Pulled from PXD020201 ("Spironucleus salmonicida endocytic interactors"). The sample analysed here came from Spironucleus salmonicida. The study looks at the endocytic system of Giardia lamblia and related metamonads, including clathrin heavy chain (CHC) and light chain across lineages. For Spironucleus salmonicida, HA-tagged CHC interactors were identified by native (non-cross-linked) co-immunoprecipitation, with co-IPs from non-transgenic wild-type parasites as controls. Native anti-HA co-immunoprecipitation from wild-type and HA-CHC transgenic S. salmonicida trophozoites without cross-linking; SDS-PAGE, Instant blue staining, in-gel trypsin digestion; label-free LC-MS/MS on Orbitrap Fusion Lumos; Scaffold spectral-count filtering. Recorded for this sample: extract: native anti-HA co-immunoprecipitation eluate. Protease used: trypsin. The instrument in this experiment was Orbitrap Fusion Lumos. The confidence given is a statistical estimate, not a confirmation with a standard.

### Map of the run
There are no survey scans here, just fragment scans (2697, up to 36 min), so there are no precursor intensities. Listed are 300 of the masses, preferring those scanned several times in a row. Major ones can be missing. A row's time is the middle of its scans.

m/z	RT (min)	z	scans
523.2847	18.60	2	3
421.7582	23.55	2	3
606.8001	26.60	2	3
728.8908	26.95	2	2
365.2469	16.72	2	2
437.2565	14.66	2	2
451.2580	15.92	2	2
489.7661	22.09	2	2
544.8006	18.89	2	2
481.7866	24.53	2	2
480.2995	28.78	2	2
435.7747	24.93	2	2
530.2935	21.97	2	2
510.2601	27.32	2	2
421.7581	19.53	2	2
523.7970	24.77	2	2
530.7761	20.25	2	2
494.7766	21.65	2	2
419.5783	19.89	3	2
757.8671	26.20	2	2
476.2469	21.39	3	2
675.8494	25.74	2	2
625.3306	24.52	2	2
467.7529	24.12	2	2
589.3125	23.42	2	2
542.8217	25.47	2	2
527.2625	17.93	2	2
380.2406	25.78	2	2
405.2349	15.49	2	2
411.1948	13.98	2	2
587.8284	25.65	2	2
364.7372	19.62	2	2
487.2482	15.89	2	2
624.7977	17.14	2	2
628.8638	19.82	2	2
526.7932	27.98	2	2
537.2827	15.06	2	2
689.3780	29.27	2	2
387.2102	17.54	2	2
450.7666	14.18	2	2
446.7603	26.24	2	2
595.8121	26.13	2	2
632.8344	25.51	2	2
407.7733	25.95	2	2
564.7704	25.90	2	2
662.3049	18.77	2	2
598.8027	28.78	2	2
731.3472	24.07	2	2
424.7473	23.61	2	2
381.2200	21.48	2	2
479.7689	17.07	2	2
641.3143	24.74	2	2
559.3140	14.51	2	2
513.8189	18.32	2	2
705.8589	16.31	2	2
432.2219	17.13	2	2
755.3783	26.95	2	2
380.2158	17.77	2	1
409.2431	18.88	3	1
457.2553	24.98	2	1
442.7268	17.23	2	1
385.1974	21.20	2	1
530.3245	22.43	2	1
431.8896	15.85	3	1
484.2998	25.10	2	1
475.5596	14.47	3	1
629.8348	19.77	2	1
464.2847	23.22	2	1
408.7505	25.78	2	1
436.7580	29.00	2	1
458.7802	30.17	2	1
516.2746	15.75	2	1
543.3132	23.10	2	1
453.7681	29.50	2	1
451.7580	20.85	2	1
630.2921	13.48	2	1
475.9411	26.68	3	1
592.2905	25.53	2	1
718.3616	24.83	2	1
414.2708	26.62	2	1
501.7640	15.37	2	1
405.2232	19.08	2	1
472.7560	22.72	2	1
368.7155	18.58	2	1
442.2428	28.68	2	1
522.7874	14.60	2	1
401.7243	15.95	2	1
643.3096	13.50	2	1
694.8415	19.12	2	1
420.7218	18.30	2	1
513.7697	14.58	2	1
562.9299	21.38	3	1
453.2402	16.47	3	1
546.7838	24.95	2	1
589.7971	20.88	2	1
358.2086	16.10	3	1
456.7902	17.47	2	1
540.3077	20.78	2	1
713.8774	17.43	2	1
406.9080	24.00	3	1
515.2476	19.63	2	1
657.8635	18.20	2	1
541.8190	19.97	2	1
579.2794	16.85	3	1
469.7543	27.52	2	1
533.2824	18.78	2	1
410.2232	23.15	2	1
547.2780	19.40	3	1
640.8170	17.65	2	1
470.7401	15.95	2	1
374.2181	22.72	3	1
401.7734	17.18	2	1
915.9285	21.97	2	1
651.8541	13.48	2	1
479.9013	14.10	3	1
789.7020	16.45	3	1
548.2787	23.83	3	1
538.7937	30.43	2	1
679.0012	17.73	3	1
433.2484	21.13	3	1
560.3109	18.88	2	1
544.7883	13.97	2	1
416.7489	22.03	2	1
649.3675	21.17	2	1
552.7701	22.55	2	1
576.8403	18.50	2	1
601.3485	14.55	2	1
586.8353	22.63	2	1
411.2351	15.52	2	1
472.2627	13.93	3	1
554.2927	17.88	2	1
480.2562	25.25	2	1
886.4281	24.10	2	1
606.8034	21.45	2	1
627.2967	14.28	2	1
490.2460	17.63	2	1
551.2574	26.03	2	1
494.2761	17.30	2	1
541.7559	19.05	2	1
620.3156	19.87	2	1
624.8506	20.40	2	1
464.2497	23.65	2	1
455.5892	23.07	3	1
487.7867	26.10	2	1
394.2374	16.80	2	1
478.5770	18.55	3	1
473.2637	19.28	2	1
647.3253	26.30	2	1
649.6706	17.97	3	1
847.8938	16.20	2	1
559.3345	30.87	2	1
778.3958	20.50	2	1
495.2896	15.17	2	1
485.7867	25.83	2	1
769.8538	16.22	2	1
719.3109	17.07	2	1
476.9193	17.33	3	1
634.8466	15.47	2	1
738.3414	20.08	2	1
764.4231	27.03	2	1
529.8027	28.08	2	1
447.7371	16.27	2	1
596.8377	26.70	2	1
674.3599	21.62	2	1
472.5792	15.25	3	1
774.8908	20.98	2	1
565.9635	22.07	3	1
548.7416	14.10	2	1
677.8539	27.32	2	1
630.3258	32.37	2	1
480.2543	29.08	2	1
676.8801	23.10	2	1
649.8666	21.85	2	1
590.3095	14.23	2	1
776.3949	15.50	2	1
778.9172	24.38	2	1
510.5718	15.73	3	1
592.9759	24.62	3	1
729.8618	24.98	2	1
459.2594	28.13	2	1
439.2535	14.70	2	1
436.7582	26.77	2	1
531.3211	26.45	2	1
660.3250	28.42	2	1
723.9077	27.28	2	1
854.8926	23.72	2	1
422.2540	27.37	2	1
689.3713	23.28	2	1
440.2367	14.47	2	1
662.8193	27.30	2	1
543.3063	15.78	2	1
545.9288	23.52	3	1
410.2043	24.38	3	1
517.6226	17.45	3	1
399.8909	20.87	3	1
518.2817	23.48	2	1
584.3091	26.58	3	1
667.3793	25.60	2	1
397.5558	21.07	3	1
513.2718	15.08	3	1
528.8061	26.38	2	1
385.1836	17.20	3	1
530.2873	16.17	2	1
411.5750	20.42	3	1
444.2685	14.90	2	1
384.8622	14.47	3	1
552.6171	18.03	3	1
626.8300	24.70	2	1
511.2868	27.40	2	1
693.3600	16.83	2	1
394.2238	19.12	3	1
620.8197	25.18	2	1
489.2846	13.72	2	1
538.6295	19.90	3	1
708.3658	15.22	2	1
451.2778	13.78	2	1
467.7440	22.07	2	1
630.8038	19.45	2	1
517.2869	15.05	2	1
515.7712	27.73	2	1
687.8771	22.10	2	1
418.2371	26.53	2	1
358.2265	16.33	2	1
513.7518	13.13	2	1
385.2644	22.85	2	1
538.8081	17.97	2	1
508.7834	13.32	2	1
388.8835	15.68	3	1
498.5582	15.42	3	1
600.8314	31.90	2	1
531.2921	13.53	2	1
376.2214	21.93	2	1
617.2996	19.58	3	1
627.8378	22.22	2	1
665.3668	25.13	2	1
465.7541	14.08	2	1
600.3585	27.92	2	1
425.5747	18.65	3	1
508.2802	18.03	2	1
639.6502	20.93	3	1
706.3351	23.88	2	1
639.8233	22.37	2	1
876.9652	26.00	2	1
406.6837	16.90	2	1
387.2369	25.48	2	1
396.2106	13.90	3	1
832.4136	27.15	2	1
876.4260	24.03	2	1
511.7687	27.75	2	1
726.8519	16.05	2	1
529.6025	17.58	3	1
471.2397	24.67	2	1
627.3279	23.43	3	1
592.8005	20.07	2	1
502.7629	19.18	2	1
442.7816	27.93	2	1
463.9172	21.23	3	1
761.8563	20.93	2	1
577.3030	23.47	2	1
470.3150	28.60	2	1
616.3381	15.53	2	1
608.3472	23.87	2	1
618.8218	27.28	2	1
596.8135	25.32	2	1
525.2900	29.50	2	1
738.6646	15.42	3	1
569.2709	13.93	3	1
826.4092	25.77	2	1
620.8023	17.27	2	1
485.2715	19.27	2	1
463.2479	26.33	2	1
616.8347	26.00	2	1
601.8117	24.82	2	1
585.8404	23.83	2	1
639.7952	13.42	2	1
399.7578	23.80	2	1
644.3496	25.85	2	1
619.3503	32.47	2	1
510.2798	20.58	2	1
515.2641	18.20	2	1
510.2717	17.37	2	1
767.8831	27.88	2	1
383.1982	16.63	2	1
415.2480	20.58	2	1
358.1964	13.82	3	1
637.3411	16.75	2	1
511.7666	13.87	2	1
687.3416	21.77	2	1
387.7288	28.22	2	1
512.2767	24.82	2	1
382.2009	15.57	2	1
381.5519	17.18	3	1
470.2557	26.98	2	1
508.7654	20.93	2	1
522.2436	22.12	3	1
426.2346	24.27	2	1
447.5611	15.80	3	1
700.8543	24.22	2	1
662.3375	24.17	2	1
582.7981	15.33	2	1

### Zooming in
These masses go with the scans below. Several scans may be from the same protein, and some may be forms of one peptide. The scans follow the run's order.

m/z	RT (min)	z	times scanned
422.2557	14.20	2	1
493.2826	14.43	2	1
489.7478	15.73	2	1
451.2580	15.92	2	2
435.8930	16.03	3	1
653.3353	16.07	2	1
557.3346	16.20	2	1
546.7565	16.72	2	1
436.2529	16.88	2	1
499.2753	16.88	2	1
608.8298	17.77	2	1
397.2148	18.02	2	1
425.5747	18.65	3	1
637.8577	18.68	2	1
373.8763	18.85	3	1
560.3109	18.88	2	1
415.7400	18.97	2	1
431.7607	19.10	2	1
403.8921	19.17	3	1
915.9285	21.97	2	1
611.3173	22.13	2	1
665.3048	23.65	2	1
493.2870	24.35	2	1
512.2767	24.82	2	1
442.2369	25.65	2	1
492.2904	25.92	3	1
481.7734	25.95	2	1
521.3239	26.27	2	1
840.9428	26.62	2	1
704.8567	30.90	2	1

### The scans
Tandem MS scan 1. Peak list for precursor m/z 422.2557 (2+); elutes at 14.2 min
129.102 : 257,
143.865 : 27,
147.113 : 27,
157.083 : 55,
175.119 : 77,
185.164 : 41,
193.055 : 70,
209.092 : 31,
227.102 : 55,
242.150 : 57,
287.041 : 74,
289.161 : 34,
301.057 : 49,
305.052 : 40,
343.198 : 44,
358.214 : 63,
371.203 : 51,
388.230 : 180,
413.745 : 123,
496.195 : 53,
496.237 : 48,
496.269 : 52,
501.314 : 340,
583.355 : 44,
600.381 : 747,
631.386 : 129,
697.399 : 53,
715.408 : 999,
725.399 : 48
Putative peptide: KDVIVNR
Reliability: 99%
Fragment matches: y(1)+ 175.119, b(2)-NH3+ 227.102, y(2)+ 289.161, b(3)+ 343.198, y(3)-NH3+ 371.203, y(3)+ 388.230, precursor-NH3++ 413.745, y(4)+ 501.314, y(5)-NH3+ 583.355, y(5)+ 600.381, y(6)-H2O+ 697.399, y(6)+ 715.408

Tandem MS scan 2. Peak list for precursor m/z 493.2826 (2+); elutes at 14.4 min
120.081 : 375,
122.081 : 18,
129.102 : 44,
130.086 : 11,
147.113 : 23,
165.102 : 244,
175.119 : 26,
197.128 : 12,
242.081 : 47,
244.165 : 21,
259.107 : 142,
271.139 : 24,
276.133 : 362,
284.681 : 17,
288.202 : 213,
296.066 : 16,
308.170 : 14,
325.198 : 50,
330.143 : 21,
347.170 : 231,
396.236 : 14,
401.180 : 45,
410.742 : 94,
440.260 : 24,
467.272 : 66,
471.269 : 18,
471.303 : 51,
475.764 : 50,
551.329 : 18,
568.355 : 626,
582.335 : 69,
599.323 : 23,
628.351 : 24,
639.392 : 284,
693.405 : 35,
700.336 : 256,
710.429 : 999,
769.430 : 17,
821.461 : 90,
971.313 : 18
Putative peptide: FQAAPARPK
Reliability: 99%
Fragment matches: F immonium 120.081, y(1)-H2O+ 129.102, y(1)-NH3+ 130.086, y(1)+ 147.113, y(2)+ 244.165, b(2)-NH3+ 259.107, int. QAA 271.139, b(2)+ 276.133, y(5)++ 284.681, int. PAR 325.198, b(3)-NH3+ 330.143, b(3)+ 347.170, int. APAR 396.236, b(4)-NH3+ 401.180, y(4)+ 471.303, y(5)-NH3+ 551.329, y(5)+ 568.355, y(6)+ 639.392, y(7)-NH3+ 693.405, y(7)+ 710.429, y(8)-NH3+ 821.461

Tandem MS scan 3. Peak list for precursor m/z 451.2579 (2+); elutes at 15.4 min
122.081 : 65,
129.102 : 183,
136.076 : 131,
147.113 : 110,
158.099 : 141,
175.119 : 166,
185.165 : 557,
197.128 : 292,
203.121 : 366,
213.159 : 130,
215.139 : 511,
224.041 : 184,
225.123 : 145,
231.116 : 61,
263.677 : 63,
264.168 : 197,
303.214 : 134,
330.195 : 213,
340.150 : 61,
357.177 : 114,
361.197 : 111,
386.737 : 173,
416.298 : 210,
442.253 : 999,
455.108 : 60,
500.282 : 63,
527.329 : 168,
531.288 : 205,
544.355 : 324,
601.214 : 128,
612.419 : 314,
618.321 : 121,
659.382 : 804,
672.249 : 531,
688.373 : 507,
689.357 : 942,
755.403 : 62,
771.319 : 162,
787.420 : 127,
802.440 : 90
Putative peptide: ELDQLRK
Reliability: 95%
Fragment matches: y(1)-H2O+ 129.102, y(1)+ 147.113, a(2)+ 215.139, b(2)-H2O+ 225.123, y(4)-NH3++ 264.168, y(2)+ 303.214, y(5)++ 330.195, b(3)-H2O+ 340.150, int. LDQ 357.177, y(6)++ 386.737, y(3)+ 416.298, precursor-H2O++ 442.253, y(4)-NH3+ 527.329, y(4)+ 544.355, y(5)+ 659.382, b(6)+ 755.403

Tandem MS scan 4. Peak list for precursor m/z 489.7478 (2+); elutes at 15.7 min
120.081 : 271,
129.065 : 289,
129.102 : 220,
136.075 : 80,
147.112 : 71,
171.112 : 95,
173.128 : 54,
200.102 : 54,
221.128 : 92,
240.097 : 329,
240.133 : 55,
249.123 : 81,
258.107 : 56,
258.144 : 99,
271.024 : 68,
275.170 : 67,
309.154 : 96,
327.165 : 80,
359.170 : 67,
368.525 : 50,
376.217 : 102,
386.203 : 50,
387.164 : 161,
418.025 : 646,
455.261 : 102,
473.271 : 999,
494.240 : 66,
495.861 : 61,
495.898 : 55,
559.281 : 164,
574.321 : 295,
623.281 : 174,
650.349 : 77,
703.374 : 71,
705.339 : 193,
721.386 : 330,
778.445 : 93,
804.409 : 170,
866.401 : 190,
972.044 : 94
Putative peptide: EQFTPTQK
Reliability: 99%
Fragment matches: F immonium 120.081, y(1)-H2O+ 129.102, y(1)+ 147.112, int. FT-CO 221.128, b(2)-H2O+ 240.097, int. FT 249.123, b(2)+ 258.107, y(2)-NH3+ 258.144, y(2)+ 275.170, int. PTQ-H2O 309.154, int. PTQ 327.165, y(3)+ 376.217, b(3)-H2O+ 387.164, y(4)-H2O+ 455.261, y(4)+ 473.271, y(5)+ 574.321, y(6)-H2O+ 703.374, y(6)+ 721.386

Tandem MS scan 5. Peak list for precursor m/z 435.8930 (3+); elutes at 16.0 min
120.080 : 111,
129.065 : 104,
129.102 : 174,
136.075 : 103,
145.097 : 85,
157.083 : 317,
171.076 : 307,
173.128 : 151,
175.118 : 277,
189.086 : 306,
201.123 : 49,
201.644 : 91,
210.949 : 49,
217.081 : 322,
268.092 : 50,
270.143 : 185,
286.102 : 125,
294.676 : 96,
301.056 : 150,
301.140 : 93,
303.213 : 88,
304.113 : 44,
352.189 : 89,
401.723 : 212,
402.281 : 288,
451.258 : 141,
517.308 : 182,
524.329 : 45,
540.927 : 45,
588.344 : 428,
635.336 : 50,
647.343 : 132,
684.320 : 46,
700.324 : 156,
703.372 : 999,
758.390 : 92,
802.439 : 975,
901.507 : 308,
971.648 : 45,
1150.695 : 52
Putative peptide: TDSTVVDADVKR
Reliability: 99%
Fragment matches: int. TV-CO 173.128, y(1)+ 175.118, a(2)+ 189.086, int. TV 201.123, y(3)++ 201.644, b(2)+ 217.081, b(3)-H2O+ 286.102, y(5)++ 294.676, y(2)+ 303.213, b(3)+ 304.113, y(6)++ 352.189, y(7)++ 401.723, y(3)+ 402.281, y(8)++ 451.258, y(4)+ 517.308, y(5)+ 588.344, y(6)+ 703.372, y(7)+ 802.439, y(8)+ 901.507

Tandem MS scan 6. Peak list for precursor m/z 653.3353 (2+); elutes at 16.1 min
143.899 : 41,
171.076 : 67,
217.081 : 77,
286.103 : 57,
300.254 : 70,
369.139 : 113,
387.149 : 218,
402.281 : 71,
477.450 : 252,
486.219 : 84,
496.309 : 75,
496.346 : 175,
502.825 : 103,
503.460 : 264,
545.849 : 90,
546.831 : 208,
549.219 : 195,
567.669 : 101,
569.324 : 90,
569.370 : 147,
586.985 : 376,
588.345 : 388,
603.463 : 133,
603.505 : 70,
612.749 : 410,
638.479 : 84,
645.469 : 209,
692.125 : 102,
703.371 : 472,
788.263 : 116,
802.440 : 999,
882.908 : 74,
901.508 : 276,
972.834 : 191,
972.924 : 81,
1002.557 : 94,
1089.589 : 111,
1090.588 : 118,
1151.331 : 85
The same neutral mass as scan 5, in a different charge state and at about the same time. Recurring here: that scan's b(2)+, y(3)+, y(5)+, y(6)+, y(7)+ and y(8)+.
Putative peptide: TDSTVVDADVKR
Reliability: 99%
Fragment matches: b(2)+ 217.081, b(3)-H2O+ 286.103, b(4)-H2O+ 387.149, y(3)+ 402.281, b(5)-H2O+ 486.219, y(5)+ 588.345, y(6)+ 703.371, y(7)+ 802.440, y(8)+ 901.508, y(9)+ 1002.557, y(10)+ 1089.589, y(10)+ isotope 1090.588

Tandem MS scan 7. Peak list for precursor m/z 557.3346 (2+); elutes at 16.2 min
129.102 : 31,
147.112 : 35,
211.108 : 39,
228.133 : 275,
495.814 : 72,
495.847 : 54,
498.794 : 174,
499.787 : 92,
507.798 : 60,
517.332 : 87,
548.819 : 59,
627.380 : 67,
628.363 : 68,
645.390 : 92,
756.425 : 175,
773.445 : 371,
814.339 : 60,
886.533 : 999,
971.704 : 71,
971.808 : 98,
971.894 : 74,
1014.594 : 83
Putative peptide: VQIQQKLEK
Reliability: 99%
Fragment matches: y(1)-H2O+ 129.102, y(1)+ 147.112, b(2)-NH3+ 211.108, b(2)+ 228.133, y(8)-H2O++ 498.794, y(8)++ 507.798, y(4)+ 517.332, precursor-NH3++ 548.819, y(5)-H2O+ 627.380, y(5)-NH3+ 628.363, y(5)+ 645.390, y(6)-NH3+ 756.425, y(6)+ 773.445, y(7)+ 886.533, y(8)+ 1014.594

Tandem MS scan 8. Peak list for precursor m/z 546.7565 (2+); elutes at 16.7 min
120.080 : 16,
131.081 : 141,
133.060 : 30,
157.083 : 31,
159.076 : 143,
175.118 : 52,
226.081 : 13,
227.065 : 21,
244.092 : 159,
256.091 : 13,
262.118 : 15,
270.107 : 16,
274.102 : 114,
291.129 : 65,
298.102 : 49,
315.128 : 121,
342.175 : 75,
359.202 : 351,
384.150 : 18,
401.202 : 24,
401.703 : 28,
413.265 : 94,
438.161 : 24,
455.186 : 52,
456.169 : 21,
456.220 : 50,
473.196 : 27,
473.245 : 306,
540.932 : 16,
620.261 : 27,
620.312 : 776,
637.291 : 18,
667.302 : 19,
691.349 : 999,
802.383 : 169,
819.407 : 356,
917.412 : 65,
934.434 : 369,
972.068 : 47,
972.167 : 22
Putative peptide: SADQAFNPSR
Reliability: 99%
Fragment matches: F immonium 120.080, a(2)+ 131.081, b(2)+ 159.076, y(1)+ 175.118, int. DQ 244.092, b(3)-H2O+ 256.091, int. FN 262.118, b(3)+ 274.102, int. ADQ 315.128, y(3)-NH3+ 342.175, y(3)+ 359.202, b(4)-H2O+ 384.150, y(7)-H2O++ 401.202, b(5)-H2O+ 455.186, b(5)-NH3+ 456.169, y(4)-NH3+ 456.220, b(5)+ 473.196, y(4)+ 473.245, b(6)+ 620.261, y(5)+ 620.312, y(6)+ 691.349, y(7)-NH3+ 802.383, y(7)+ 819.407, y(8)-NH3+ 917.412, y(8)+ 934.434

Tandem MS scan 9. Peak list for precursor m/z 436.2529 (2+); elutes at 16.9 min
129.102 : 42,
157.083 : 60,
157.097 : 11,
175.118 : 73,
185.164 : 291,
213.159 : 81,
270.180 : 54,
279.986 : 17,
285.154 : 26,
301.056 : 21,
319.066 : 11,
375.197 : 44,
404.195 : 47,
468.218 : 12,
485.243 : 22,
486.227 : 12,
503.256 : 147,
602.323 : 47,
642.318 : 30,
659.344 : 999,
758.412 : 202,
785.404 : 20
Putative peptide: IVGVQAER
Reliability: 99%
Fragment matches: int. VG-CO 129.102, int. VG 157.097, y(1)+ 175.118, a(2)+ 185.164, b(2)+ 213.159, b(3)+ 270.180, int. GVQ 285.154, y(3)+ 375.197, y(4)-H2O+ 485.243, y(4)-NH3+ 486.227, y(4)+ 503.256, y(5)+ 602.323, y(6)-NH3+ 642.318, y(6)+ 659.344, y(7)+ 758.412

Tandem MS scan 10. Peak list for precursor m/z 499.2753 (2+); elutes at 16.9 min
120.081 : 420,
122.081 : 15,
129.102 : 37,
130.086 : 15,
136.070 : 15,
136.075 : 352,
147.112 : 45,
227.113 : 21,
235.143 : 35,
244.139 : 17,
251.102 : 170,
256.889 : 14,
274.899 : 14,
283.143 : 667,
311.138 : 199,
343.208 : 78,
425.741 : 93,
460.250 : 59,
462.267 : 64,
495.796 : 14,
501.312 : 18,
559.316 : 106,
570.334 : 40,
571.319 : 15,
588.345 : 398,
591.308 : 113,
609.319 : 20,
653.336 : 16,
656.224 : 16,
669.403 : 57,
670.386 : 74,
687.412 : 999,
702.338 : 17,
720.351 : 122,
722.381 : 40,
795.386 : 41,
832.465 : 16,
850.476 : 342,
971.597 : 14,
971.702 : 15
Putative peptide: FYVSRPTK
Reliability: 99%
Fragment matches: F immonium 120.081, y(1)-H2O+ 129.102, y(1)-NH3+ 130.086, Y immonium 136.075, y(1)+ 147.112, int. SR 244.139, a(2)+ 283.143, b(2)+ 311.138, int. VSR 343.208, y(7)++ 425.741, y(4)+ 501.312, y(5)-H2O+ 570.334, y(5)-NH3+ 571.319, y(5)+ 588.345, b(5)+ 653.336, y(6)-H2O+ 669.403, y(6)-NH3+ 670.386, y(6)+ 687.412, y(7)-H2O+ 832.465, y(7)+ 850.476

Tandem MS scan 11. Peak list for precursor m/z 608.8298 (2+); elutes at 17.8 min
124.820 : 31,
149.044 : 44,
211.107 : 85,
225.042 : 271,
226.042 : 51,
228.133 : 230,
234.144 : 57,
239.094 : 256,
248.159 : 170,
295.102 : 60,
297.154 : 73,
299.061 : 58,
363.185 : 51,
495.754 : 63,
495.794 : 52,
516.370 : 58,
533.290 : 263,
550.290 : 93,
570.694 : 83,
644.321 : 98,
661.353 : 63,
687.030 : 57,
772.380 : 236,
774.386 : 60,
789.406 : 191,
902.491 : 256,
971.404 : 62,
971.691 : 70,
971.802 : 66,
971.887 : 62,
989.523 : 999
Putative peptide: VQSIQQGIDTK
Reliability: 99%
Fragment matches: b(2)-NH3+ 211.107, b(2)+ 228.133, y(2)+ 248.159, b(3)-H2O+ 297.154, y(3)+ 363.185, y(5)+ 533.290, y(10)-H2O++ 550.290, y(6)-NH3+ 644.321, y(6)+ 661.353, y(7)-NH3+ 772.380, y(7)+ 789.406, y(8)+ 902.491, y(9)+ 989.523

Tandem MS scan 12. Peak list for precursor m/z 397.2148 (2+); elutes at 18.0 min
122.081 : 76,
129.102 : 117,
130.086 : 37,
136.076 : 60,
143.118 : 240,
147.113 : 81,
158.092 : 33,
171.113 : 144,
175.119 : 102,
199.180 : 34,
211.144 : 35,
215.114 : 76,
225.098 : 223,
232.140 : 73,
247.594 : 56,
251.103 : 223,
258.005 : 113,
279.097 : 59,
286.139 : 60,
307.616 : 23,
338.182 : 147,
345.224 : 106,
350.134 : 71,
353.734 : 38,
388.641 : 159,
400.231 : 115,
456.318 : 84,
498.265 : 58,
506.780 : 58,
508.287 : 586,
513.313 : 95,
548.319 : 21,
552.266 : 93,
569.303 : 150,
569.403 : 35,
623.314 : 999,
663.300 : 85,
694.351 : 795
Putative peptide: VADYIGR
Reliability: 98%
Fragment matches: Y immonium 136.076, a(2)+ 143.118, y(1)-NH3+ 158.092, b(2)+ 171.113, y(1)+ 175.119, y(2)-NH3+ 215.114, y(2)+ 232.140, int. DY-CO 251.103, int. DY 279.097, b(3)+ 286.139, y(3)+ 345.224, int. ADY 350.134, y(4)+ 508.287, y(5)+ 623.314, y(6)+ 694.351
Further peaks fit a co-eluting peptide: SHIPIVK, charge 2, m/z 397.25; its peaks: y(1)+ 147.113, b(2)+ 225.098, b(3)+ 338.182, y(4)+ 456.318, b(5)+ 548.319, y(5)+ 569.403

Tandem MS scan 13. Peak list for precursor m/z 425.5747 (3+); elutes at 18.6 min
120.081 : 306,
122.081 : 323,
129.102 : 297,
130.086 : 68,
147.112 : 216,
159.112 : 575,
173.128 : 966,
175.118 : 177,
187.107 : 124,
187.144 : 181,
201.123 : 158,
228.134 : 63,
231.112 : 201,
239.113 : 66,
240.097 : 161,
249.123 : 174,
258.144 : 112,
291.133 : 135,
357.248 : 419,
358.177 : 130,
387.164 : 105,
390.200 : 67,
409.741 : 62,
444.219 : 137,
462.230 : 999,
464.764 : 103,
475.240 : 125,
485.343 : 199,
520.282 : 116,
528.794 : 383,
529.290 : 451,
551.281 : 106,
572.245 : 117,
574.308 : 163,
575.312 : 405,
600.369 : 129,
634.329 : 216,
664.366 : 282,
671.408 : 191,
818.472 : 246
Putative peptide: TVQQFADKPLK
Reliability: 99%
Fragment matches: F immonium 120.081, y(1)-H2O+ 129.102, y(1)-NH3+ 130.086, y(1)+ 147.112, a(2)+ 173.128, b(2)+ 201.123, int. VQ 228.134, y(3)+ 357.248, y(7)++ 409.741, int. FADK 462.230, y(8)-H2O++ 464.764, y(4)+ 485.343, y(9)-H2O++ 528.794, y(9)-NH3++ 529.290, y(5)+ 600.369, y(6)+ 671.408, y(7)+ 818.472

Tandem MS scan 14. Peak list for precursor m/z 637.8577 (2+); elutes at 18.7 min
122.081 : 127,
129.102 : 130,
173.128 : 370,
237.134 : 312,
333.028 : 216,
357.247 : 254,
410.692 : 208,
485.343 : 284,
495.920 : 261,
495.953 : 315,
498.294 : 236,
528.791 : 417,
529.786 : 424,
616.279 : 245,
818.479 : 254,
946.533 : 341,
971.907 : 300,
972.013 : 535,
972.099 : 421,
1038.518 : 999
The same neutral mass as scan 13, in a different charge state and at about the same time. Shared peaks include scan 13's y(3)+, y(4)+ and y(7)+.
Putative peptide: TVQQFADKPLK
Reliability: 90%
Fragment matches: y(1)-H2O+ 129.102, a(2)+ 173.128, y(3)+ 357.247, y(4)+ 485.343, y(9)-H2O++ 528.791, y(7)+ 818.479, y(8)+ 946.533

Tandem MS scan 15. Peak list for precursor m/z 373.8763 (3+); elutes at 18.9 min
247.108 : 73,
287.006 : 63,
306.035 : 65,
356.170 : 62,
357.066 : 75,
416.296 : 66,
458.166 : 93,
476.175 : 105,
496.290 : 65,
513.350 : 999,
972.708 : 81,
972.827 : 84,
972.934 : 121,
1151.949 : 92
Putative peptide: QYDSIPIKR
Reliability: 90%
Fragment matches: y(3)+ 416.296, b(4)-H2O+ 476.175, y(8)++ 496.290, y(4)+ 513.350

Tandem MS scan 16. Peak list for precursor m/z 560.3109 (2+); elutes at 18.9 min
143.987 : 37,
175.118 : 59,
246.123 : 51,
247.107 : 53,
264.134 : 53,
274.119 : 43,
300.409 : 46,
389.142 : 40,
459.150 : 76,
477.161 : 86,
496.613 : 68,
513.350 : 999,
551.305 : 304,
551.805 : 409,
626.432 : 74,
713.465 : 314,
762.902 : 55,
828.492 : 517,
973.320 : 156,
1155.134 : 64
Putative peptide: QYDSIPIKR
Reliability: 99%
Fragment matches: y(1)+ 175.118, a(2)+ 264.134, b(2)-H2O+ 274.119, b(3)-H2O+ 389.142, b(4)-NH3+ 477.161, y(4)+ 513.350, precursor-H2O++ 551.305, precursor-H2O++ isotope 551.805, y(5)+ 626.432, y(6)+ 713.465, y(7)+ 828.492

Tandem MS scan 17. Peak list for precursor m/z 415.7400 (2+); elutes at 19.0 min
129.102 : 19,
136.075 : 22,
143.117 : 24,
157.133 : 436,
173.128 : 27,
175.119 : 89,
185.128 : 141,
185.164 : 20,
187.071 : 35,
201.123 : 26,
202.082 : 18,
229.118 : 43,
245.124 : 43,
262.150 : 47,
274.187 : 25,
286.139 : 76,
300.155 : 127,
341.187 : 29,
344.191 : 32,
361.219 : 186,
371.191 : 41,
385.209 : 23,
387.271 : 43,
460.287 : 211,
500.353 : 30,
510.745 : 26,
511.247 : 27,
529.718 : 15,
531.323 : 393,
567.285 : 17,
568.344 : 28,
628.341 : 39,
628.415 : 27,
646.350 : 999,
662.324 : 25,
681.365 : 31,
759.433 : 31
Putative peptide: ALDAVVSR
Reliability: 99%
Fragment matches: a(2)+ 157.133, y(1)+ 175.119, b(2)+ 185.128, int. DA 187.071, int. LD-CO 201.123, int. LD 229.118, y(2)-NH3+ 245.124, y(2)+ 262.150, int. DAV 286.139, b(3)+ 300.155, y(3)-NH3+ 344.191, y(3)+ 361.219, b(4)+ 371.191, int. DAVV 385.209, y(4)+ 460.287, y(5)+ 531.323, y(6)-H2O+ 628.341, y(6)+ 646.350, y(7)+ 759.433

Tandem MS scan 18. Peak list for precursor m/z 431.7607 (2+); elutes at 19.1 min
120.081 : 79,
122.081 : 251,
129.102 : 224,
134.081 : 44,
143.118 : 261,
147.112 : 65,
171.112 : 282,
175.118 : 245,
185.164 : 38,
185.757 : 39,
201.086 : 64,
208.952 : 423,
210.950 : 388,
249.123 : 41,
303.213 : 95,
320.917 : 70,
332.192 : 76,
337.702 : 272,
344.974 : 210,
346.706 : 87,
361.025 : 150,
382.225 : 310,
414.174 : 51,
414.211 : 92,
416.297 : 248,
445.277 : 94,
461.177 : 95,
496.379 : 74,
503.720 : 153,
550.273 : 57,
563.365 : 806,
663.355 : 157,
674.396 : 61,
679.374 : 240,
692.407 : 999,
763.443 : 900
Putative peptide: VAEFLKR
Reliability: 99%
Fragment matches: F immonium 120.081, a(2)+ 143.118, b(2)+ 171.112, y(1)+ 175.118, int. AE 201.086, y(2)+ 303.213, y(5)-H2O++ 337.702, y(5)++ 346.706, y(6)++ 382.225, y(3)+ 416.297, y(4)+ 563.365, y(5)-H2O+ 674.396, y(5)+ 692.407, y(6)+ 763.443

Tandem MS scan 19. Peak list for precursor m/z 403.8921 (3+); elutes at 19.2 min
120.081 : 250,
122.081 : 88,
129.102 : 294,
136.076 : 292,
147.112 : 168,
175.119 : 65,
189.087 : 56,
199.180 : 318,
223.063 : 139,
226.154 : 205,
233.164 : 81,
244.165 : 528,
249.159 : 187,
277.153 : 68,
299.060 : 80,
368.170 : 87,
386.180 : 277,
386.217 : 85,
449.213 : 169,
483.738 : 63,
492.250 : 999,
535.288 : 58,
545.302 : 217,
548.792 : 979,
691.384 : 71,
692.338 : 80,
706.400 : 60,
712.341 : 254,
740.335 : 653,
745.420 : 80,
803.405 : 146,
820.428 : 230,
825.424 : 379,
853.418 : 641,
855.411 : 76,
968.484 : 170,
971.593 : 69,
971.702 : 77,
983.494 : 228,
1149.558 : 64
Putative peptide: ILYERYQPK
Reliability: 99%
Fragment matches: y(1)-H2O+ 129.102, Y immonium 136.076, y(1)+ 147.112, a(2)+ 199.180, y(2)-H2O+ 226.154, y(2)+ 244.165, int. LY-CO 249.159, int. LY 277.153, int. YER 449.213, y(7)-NH3++ 483.738, y(7)++ 492.250, y(4)+ 535.288, y(8)++ 548.792, y(5)+ 691.384, y(6)-NH3+ 803.405, y(6)+ 820.428, y(7)+ 983.494

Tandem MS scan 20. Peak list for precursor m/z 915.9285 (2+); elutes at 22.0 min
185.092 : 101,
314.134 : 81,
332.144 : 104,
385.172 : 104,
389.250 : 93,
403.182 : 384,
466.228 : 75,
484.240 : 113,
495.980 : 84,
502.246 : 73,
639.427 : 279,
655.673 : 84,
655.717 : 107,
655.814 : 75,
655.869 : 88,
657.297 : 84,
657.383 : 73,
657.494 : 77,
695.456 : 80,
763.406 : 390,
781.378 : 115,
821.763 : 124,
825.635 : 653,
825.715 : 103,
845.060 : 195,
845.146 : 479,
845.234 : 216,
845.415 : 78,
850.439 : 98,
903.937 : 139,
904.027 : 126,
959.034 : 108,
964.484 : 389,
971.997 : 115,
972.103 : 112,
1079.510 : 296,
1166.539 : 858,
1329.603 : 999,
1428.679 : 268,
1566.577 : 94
Putative peptide: TTEAVYSDNSPNYTLR
Reliability: 99%
Fragment matches: b(2)-H2O+ 185.092, b(3)-H2O+ 314.134, b(3)+ 332.144, b(4)-H2O+ 385.172, y(3)+ 389.250, b(4)+ 403.182, b(5)-H2O+ 484.240, b(5)+ 502.246, y(6)+ 763.406, y(7)+ 850.439, y(8)+ 964.484, y(9)+ 1079.510, y(10)+ 1166.539, y(11)+ 1329.603, y(12)+ 1428.679

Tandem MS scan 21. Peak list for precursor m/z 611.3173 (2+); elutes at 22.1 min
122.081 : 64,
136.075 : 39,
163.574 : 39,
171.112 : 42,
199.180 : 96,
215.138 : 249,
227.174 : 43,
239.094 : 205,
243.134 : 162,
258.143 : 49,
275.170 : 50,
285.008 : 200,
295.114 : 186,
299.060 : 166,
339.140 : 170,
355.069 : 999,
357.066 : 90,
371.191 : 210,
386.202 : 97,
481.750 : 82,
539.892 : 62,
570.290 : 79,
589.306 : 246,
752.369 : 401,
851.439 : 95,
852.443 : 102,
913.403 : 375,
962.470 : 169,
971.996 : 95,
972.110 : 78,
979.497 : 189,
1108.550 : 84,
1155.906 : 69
Putative peptide: IEQVYWQQK
Reliability: 99%
Fragment matches: Y immonium 136.075, a(2)+ 215.138, b(2)+ 243.134, y(2)-NH3+ 258.143, y(2)+ 275.170, b(3)+ 371.191, y(3)-NH3+ 386.202, y(4)+ 589.306, y(5)+ 752.369, y(6)+ 851.439, y(6)+ isotope 852.443, y(7)-NH3+ 962.470, y(7)+ 979.497

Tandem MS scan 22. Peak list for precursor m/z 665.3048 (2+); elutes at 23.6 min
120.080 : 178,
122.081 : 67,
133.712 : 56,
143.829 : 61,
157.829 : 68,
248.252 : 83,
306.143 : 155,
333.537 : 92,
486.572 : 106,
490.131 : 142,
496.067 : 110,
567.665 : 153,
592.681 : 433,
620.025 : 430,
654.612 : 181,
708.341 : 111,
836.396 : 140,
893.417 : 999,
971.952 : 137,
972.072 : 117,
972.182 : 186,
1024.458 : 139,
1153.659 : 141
Putative peptide: SAFMGGANFSANR
Reliability: 90%
Fragment matches: F immonium 120.080, b(3)+ 306.143, y(6)+ 708.341, y(8)+ 836.396, y(9)+ 893.417, y(10)+ 1024.458

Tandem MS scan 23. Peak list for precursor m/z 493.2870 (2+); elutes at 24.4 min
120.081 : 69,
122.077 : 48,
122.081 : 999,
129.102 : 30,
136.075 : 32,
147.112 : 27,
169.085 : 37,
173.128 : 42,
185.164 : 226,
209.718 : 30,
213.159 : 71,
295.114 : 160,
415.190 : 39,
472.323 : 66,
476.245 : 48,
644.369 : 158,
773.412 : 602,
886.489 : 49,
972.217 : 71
Putative peptide: VIEGDALLR
Reliability: 98%
Fragment matches: a(2)+ 185.164, b(2)+ 213.159, y(4)+ 472.323, y(6)+ 644.369, y(7)+ 773.412, y(8)+ 886.489

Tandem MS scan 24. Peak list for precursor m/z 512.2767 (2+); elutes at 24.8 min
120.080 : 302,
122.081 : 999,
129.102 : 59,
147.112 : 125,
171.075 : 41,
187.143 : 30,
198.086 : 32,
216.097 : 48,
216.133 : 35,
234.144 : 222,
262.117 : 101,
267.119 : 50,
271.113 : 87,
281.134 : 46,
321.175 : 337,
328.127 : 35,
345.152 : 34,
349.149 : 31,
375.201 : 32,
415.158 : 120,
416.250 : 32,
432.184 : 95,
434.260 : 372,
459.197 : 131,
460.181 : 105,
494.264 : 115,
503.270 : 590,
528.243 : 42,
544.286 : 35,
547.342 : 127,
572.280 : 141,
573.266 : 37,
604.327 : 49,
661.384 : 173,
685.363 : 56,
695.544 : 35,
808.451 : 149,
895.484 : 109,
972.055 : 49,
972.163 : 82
Putative peptide: QSFNILSSK
Reliability: 99%
Fragment matches: F immonium 120.080, y(1)-H2O+ 129.102, y(1)+ 147.112, b(2)-H2O+ 198.086, b(2)+ 216.097, y(2)-H2O+ 216.133, y(2)+ 234.144, int. FN 262.117, y(3)+ 321.175, b(3)-H2O+ 345.152, int. SFN 349.149, int. FNI 375.201, y(4)-H2O+ 416.250, y(4)+ 434.260, b(4)-H2O+ 459.197, b(4)-NH3+ 460.181, precursor-H2O++ 503.270, y(5)+ 547.342, b(5)-H2O+ 572.280, b(5)-NH3+ 573.266, y(6)+ 661.384, b(6)-H2O+ 685.363, y(7)+ 808.451, y(8)+ 895.484

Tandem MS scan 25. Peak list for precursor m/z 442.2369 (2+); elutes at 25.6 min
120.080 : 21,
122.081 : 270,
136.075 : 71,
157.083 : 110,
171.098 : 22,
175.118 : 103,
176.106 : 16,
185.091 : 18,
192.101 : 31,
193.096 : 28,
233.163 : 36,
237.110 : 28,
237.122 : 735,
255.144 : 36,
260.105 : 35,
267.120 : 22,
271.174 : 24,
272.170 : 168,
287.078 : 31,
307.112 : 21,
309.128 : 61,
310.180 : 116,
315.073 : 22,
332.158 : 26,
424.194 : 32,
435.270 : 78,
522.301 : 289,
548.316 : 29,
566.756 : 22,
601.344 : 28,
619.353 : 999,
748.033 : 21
Putative peptide: TYPSFLR
Reliability: 98%
Fragment matches: F immonium 120.080, Y immonium 136.075, y(1)+ 175.118, int. PS 185.091, a(2)+ 237.122, y(2)-NH3+ 271.174, y(5)++ 310.180, int. PSF 332.158, y(3)+ 435.270, y(4)+ 522.301, y(5)-H2O+ 601.344, y(5)+ 619.353

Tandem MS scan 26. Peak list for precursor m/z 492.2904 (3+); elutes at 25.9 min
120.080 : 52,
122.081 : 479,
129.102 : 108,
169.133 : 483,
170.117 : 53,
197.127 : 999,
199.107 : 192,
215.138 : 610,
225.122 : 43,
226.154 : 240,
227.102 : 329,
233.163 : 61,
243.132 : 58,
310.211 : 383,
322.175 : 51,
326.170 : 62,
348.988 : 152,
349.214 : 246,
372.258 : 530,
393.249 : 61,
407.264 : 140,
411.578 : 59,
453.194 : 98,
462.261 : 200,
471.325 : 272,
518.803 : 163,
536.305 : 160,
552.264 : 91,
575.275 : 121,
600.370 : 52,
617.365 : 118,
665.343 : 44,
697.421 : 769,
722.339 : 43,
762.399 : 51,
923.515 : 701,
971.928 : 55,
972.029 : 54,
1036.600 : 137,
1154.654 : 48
Putative peptide: ELPVLPEPEVPKK
Reliability: 99%
Fragment matches: y(1)-H2O+ 129.102, int. PV-CO 169.133, int. PV 197.127, int. PE-CO 199.107, a(2)+ 215.138, b(2)-H2O+ 225.122, int. PK 226.154, int. PE 227.102, b(2)+ 243.132, int. LPV 310.211, b(3)-H2O+ 322.175, int. PEV 326.170, y(6)++ 349.214, y(3)+ 372.258, int. PVLP 407.264, y(11)+++ 411.578, int. PEPE 453.194, y(8)++ 462.261, y(4)+ 471.325, y(9)++ 518.803, int. PVLPE 536.305, int. PEPEV 552.264, y(5)+ 600.370, y(6)+ 697.421, y(8)+ 923.515, y(9)+ 1036.600

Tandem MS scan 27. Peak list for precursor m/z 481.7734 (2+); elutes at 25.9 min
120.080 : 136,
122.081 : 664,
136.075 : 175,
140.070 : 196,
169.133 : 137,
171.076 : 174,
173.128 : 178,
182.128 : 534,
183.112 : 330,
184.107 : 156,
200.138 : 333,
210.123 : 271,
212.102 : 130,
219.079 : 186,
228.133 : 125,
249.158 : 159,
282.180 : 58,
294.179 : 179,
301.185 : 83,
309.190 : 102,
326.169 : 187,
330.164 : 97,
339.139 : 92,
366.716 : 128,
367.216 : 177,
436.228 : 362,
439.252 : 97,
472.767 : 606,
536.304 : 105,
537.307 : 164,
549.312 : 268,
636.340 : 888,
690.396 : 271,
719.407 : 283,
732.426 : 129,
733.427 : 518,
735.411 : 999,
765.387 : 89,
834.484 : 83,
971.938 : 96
Putative peptide: QVVSLFNR
Reliability: 99%
Fragment matches: F immonium 120.080, a(2)+ 200.138, b(2)-H2O+ 210.123, b(2)+ 228.133, b(3)-H2O+ 309.190, y(3)+ 436.228, precursor-H2O++ 472.767, y(4)+ 549.312, y(5)+ 636.340, y(6)+ 735.411, y(7)+ 834.484

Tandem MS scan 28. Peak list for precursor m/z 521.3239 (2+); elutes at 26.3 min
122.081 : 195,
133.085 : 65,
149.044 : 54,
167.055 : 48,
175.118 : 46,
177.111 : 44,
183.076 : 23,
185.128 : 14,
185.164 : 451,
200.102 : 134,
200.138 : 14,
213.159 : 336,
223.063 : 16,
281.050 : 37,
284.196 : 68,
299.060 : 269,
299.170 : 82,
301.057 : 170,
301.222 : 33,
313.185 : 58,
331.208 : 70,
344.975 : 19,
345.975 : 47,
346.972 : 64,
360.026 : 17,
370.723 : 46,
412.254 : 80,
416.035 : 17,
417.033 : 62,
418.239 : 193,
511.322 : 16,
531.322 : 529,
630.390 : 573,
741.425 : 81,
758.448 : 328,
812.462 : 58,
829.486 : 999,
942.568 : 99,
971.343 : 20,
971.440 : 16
Putative peptide: VLAQVLSGVR
Reliability: 99%
Fragment matches: y(1)+ 175.118, int. LA 185.128, a(2)+ 185.164, int. AQ 200.102, b(2)+ 213.159, b(3)+ 284.196, int. AQV 299.170, int. LAQ 313.185, y(3)+ 331.208, y(7)-H2O++ 370.723, b(4)+ 412.254, y(4)+ 418.239, b(5)+ 511.322, y(5)+ 531.322, y(6)+ 630.390, y(7)-NH3+ 741.425, y(7)+ 758.448, y(8)-NH3+ 812.462, y(8)+ 829.486, y(9)+ 942.568

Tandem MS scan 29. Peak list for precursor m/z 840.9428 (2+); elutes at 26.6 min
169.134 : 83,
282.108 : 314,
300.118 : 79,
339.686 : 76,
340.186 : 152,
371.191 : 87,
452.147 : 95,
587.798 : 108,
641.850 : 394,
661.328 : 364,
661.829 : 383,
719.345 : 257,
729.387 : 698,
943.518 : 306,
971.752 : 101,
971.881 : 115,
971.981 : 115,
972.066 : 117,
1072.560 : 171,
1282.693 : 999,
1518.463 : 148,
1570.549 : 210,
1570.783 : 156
Putative peptide: DSPVPLETIGPVNNTK
Reliability: 90%
Fragment matches: b(3)-H2O+ 282.108, b(3)+ 300.118, int. PLE 340.186, y(12)++ 641.850, y(7)+ 729.387, y(9)+ 943.518, y(10)+ 1072.560, y(12)+ 1282.693

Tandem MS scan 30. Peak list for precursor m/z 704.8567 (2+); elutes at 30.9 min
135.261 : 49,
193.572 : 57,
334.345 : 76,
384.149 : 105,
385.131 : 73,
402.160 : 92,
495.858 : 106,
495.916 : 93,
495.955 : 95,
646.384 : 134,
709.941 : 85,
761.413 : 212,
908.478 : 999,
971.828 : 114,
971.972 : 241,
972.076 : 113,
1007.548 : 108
Putative peptide: ANDTVFDLSSLAR
Reliability: 90%
Fragment matches: b(4)-H2O+ 384.149, b(4)-NH3+ 385.131, b(4)+ 402.160, y(6)+ 646.384, y(7)+ 761.413, y(8)+ 908.478, y(9)+ 1007.548

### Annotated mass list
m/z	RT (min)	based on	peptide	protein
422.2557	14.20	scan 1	KDVIVNR	Spastin (V6LWK8)
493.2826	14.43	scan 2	FQAAPARPK	Threonine dehydratase (A0A9P8LW34)
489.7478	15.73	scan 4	EQFTPTQK	Spastin (V6LWK8)
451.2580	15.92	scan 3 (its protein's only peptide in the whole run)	ELDQLRK	Uncharacterized protein (A0A9P8RUS7) (rests on one peptide)
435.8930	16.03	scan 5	TDSTVVDADVKR	Threonine dehydratase (A0A9P8LW34)
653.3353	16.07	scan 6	TDSTVVDADVKR	Threonine dehydratase (A0A9P8LW34)
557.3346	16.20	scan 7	VQIQQKLEK	Spastin (V6LWK8)
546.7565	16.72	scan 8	SADQAFNPSR	Spastin (V6LWK8)
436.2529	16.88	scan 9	IVGVQAER	Threonine dehydratase (A0A9P8LW34)
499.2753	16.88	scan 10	FYVSRPTK	Spastin (V6LWK8)
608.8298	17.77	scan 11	VQSIQQGIDTK	Uncharacterized protein (V6LFG1)
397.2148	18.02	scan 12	VADYIGR	RAVE protein 1 C terminal domain-containing protein (A0A9P8LNH6)
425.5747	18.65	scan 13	TVQQFADKPLK	Threonine dehydratase (A0A9P8LW34)
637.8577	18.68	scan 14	TVQQFADKPLK	Threonine dehydratase (A0A9P8LW34)
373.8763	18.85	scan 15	QYDSIPIKR	Spastin (V6LWK8)
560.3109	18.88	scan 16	QYDSIPIKR	Spastin (V6LWK8)
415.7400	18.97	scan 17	ALDAVVSR	Spastin (V6LWK8)
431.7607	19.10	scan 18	VAEFLKR	RAVE protein 1 C terminal domain-containing protein (A0A9P8LNH6)
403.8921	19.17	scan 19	ILYERYQPK	Spastin (V6LWK8)
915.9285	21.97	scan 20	TTEAVYSDNSPNYTLR	Uncharacterized protein (V6LFG1)
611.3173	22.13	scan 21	IEQVYWQQK	RAVE protein 1 C terminal domain-containing protein (A0A9P8LNH6)
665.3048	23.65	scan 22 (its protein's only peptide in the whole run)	SAFMGGANFSANR	Uncharacterized protein (V6LSC4) (rests on one peptide)
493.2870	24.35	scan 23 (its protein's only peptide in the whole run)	VIEGDALLR	Ribosomal protein S9 (V6LV82) (rests on one peptide)
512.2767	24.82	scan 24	QSFNILSSK	RAVE protein 1 C terminal domain-containing protein (A0A9P8LNH6)
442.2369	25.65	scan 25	TYPSFLR	RAVE protein 1 C terminal domain-containing protein (A0A9P8LNH6)
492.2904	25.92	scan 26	ELPVLPEPEVPKK	Spastin (V6LWK8)
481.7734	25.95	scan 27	QVVSLFNR	Spastin (V6LWK8)
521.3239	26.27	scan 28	VLAQVLSGVR	Spastin (V6LWK8)
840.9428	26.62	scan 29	DSPVPLETIGPVNNTK	Uncharacterized protein (V6LFG1)
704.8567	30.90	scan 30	ANDTVFDLSSLAR	Spastin (V6LWK8)

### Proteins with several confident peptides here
- Scans 1, 4, 7, 8, 10, 15, 16, 17, 19, 26, 27, 28 and 30: 12 peptides of Spastin (SS50377_10813, V6LWK8). These scans cover residues 20-27, 70-77, 83-90, 112-120, 126-134, 207-213, 282-290, 718-725, 830-839, 950-962, 975-984 and 1026-1038 of its 1038 residues.
- Scans 2, 5, 6, 9, 13 and 14: 4 peptides of Threonine dehydratase (SS50377_22955, A0A9P8LW34). These scans cover residues 134-144, 211-222, 255-263 and 663-670 of its 880 residues.
- Scans 11, 20 and 29: 3 peptides of Uncharacterized protein (SS50377_17335, V6LFG1). These scans cover residues 303-318, 402-417 and 1098-1108 of its 1621 residues.
- Scans 12, 18, 21, 24 and 25: 5 peptides of RAVE protein 1 C terminal domain-containing protein (SS50377_27636, A0A9P8LNH6). These scans cover residues 7-15, 251-257, 286-294, 615-621 and 932-938 of its 1296 residues.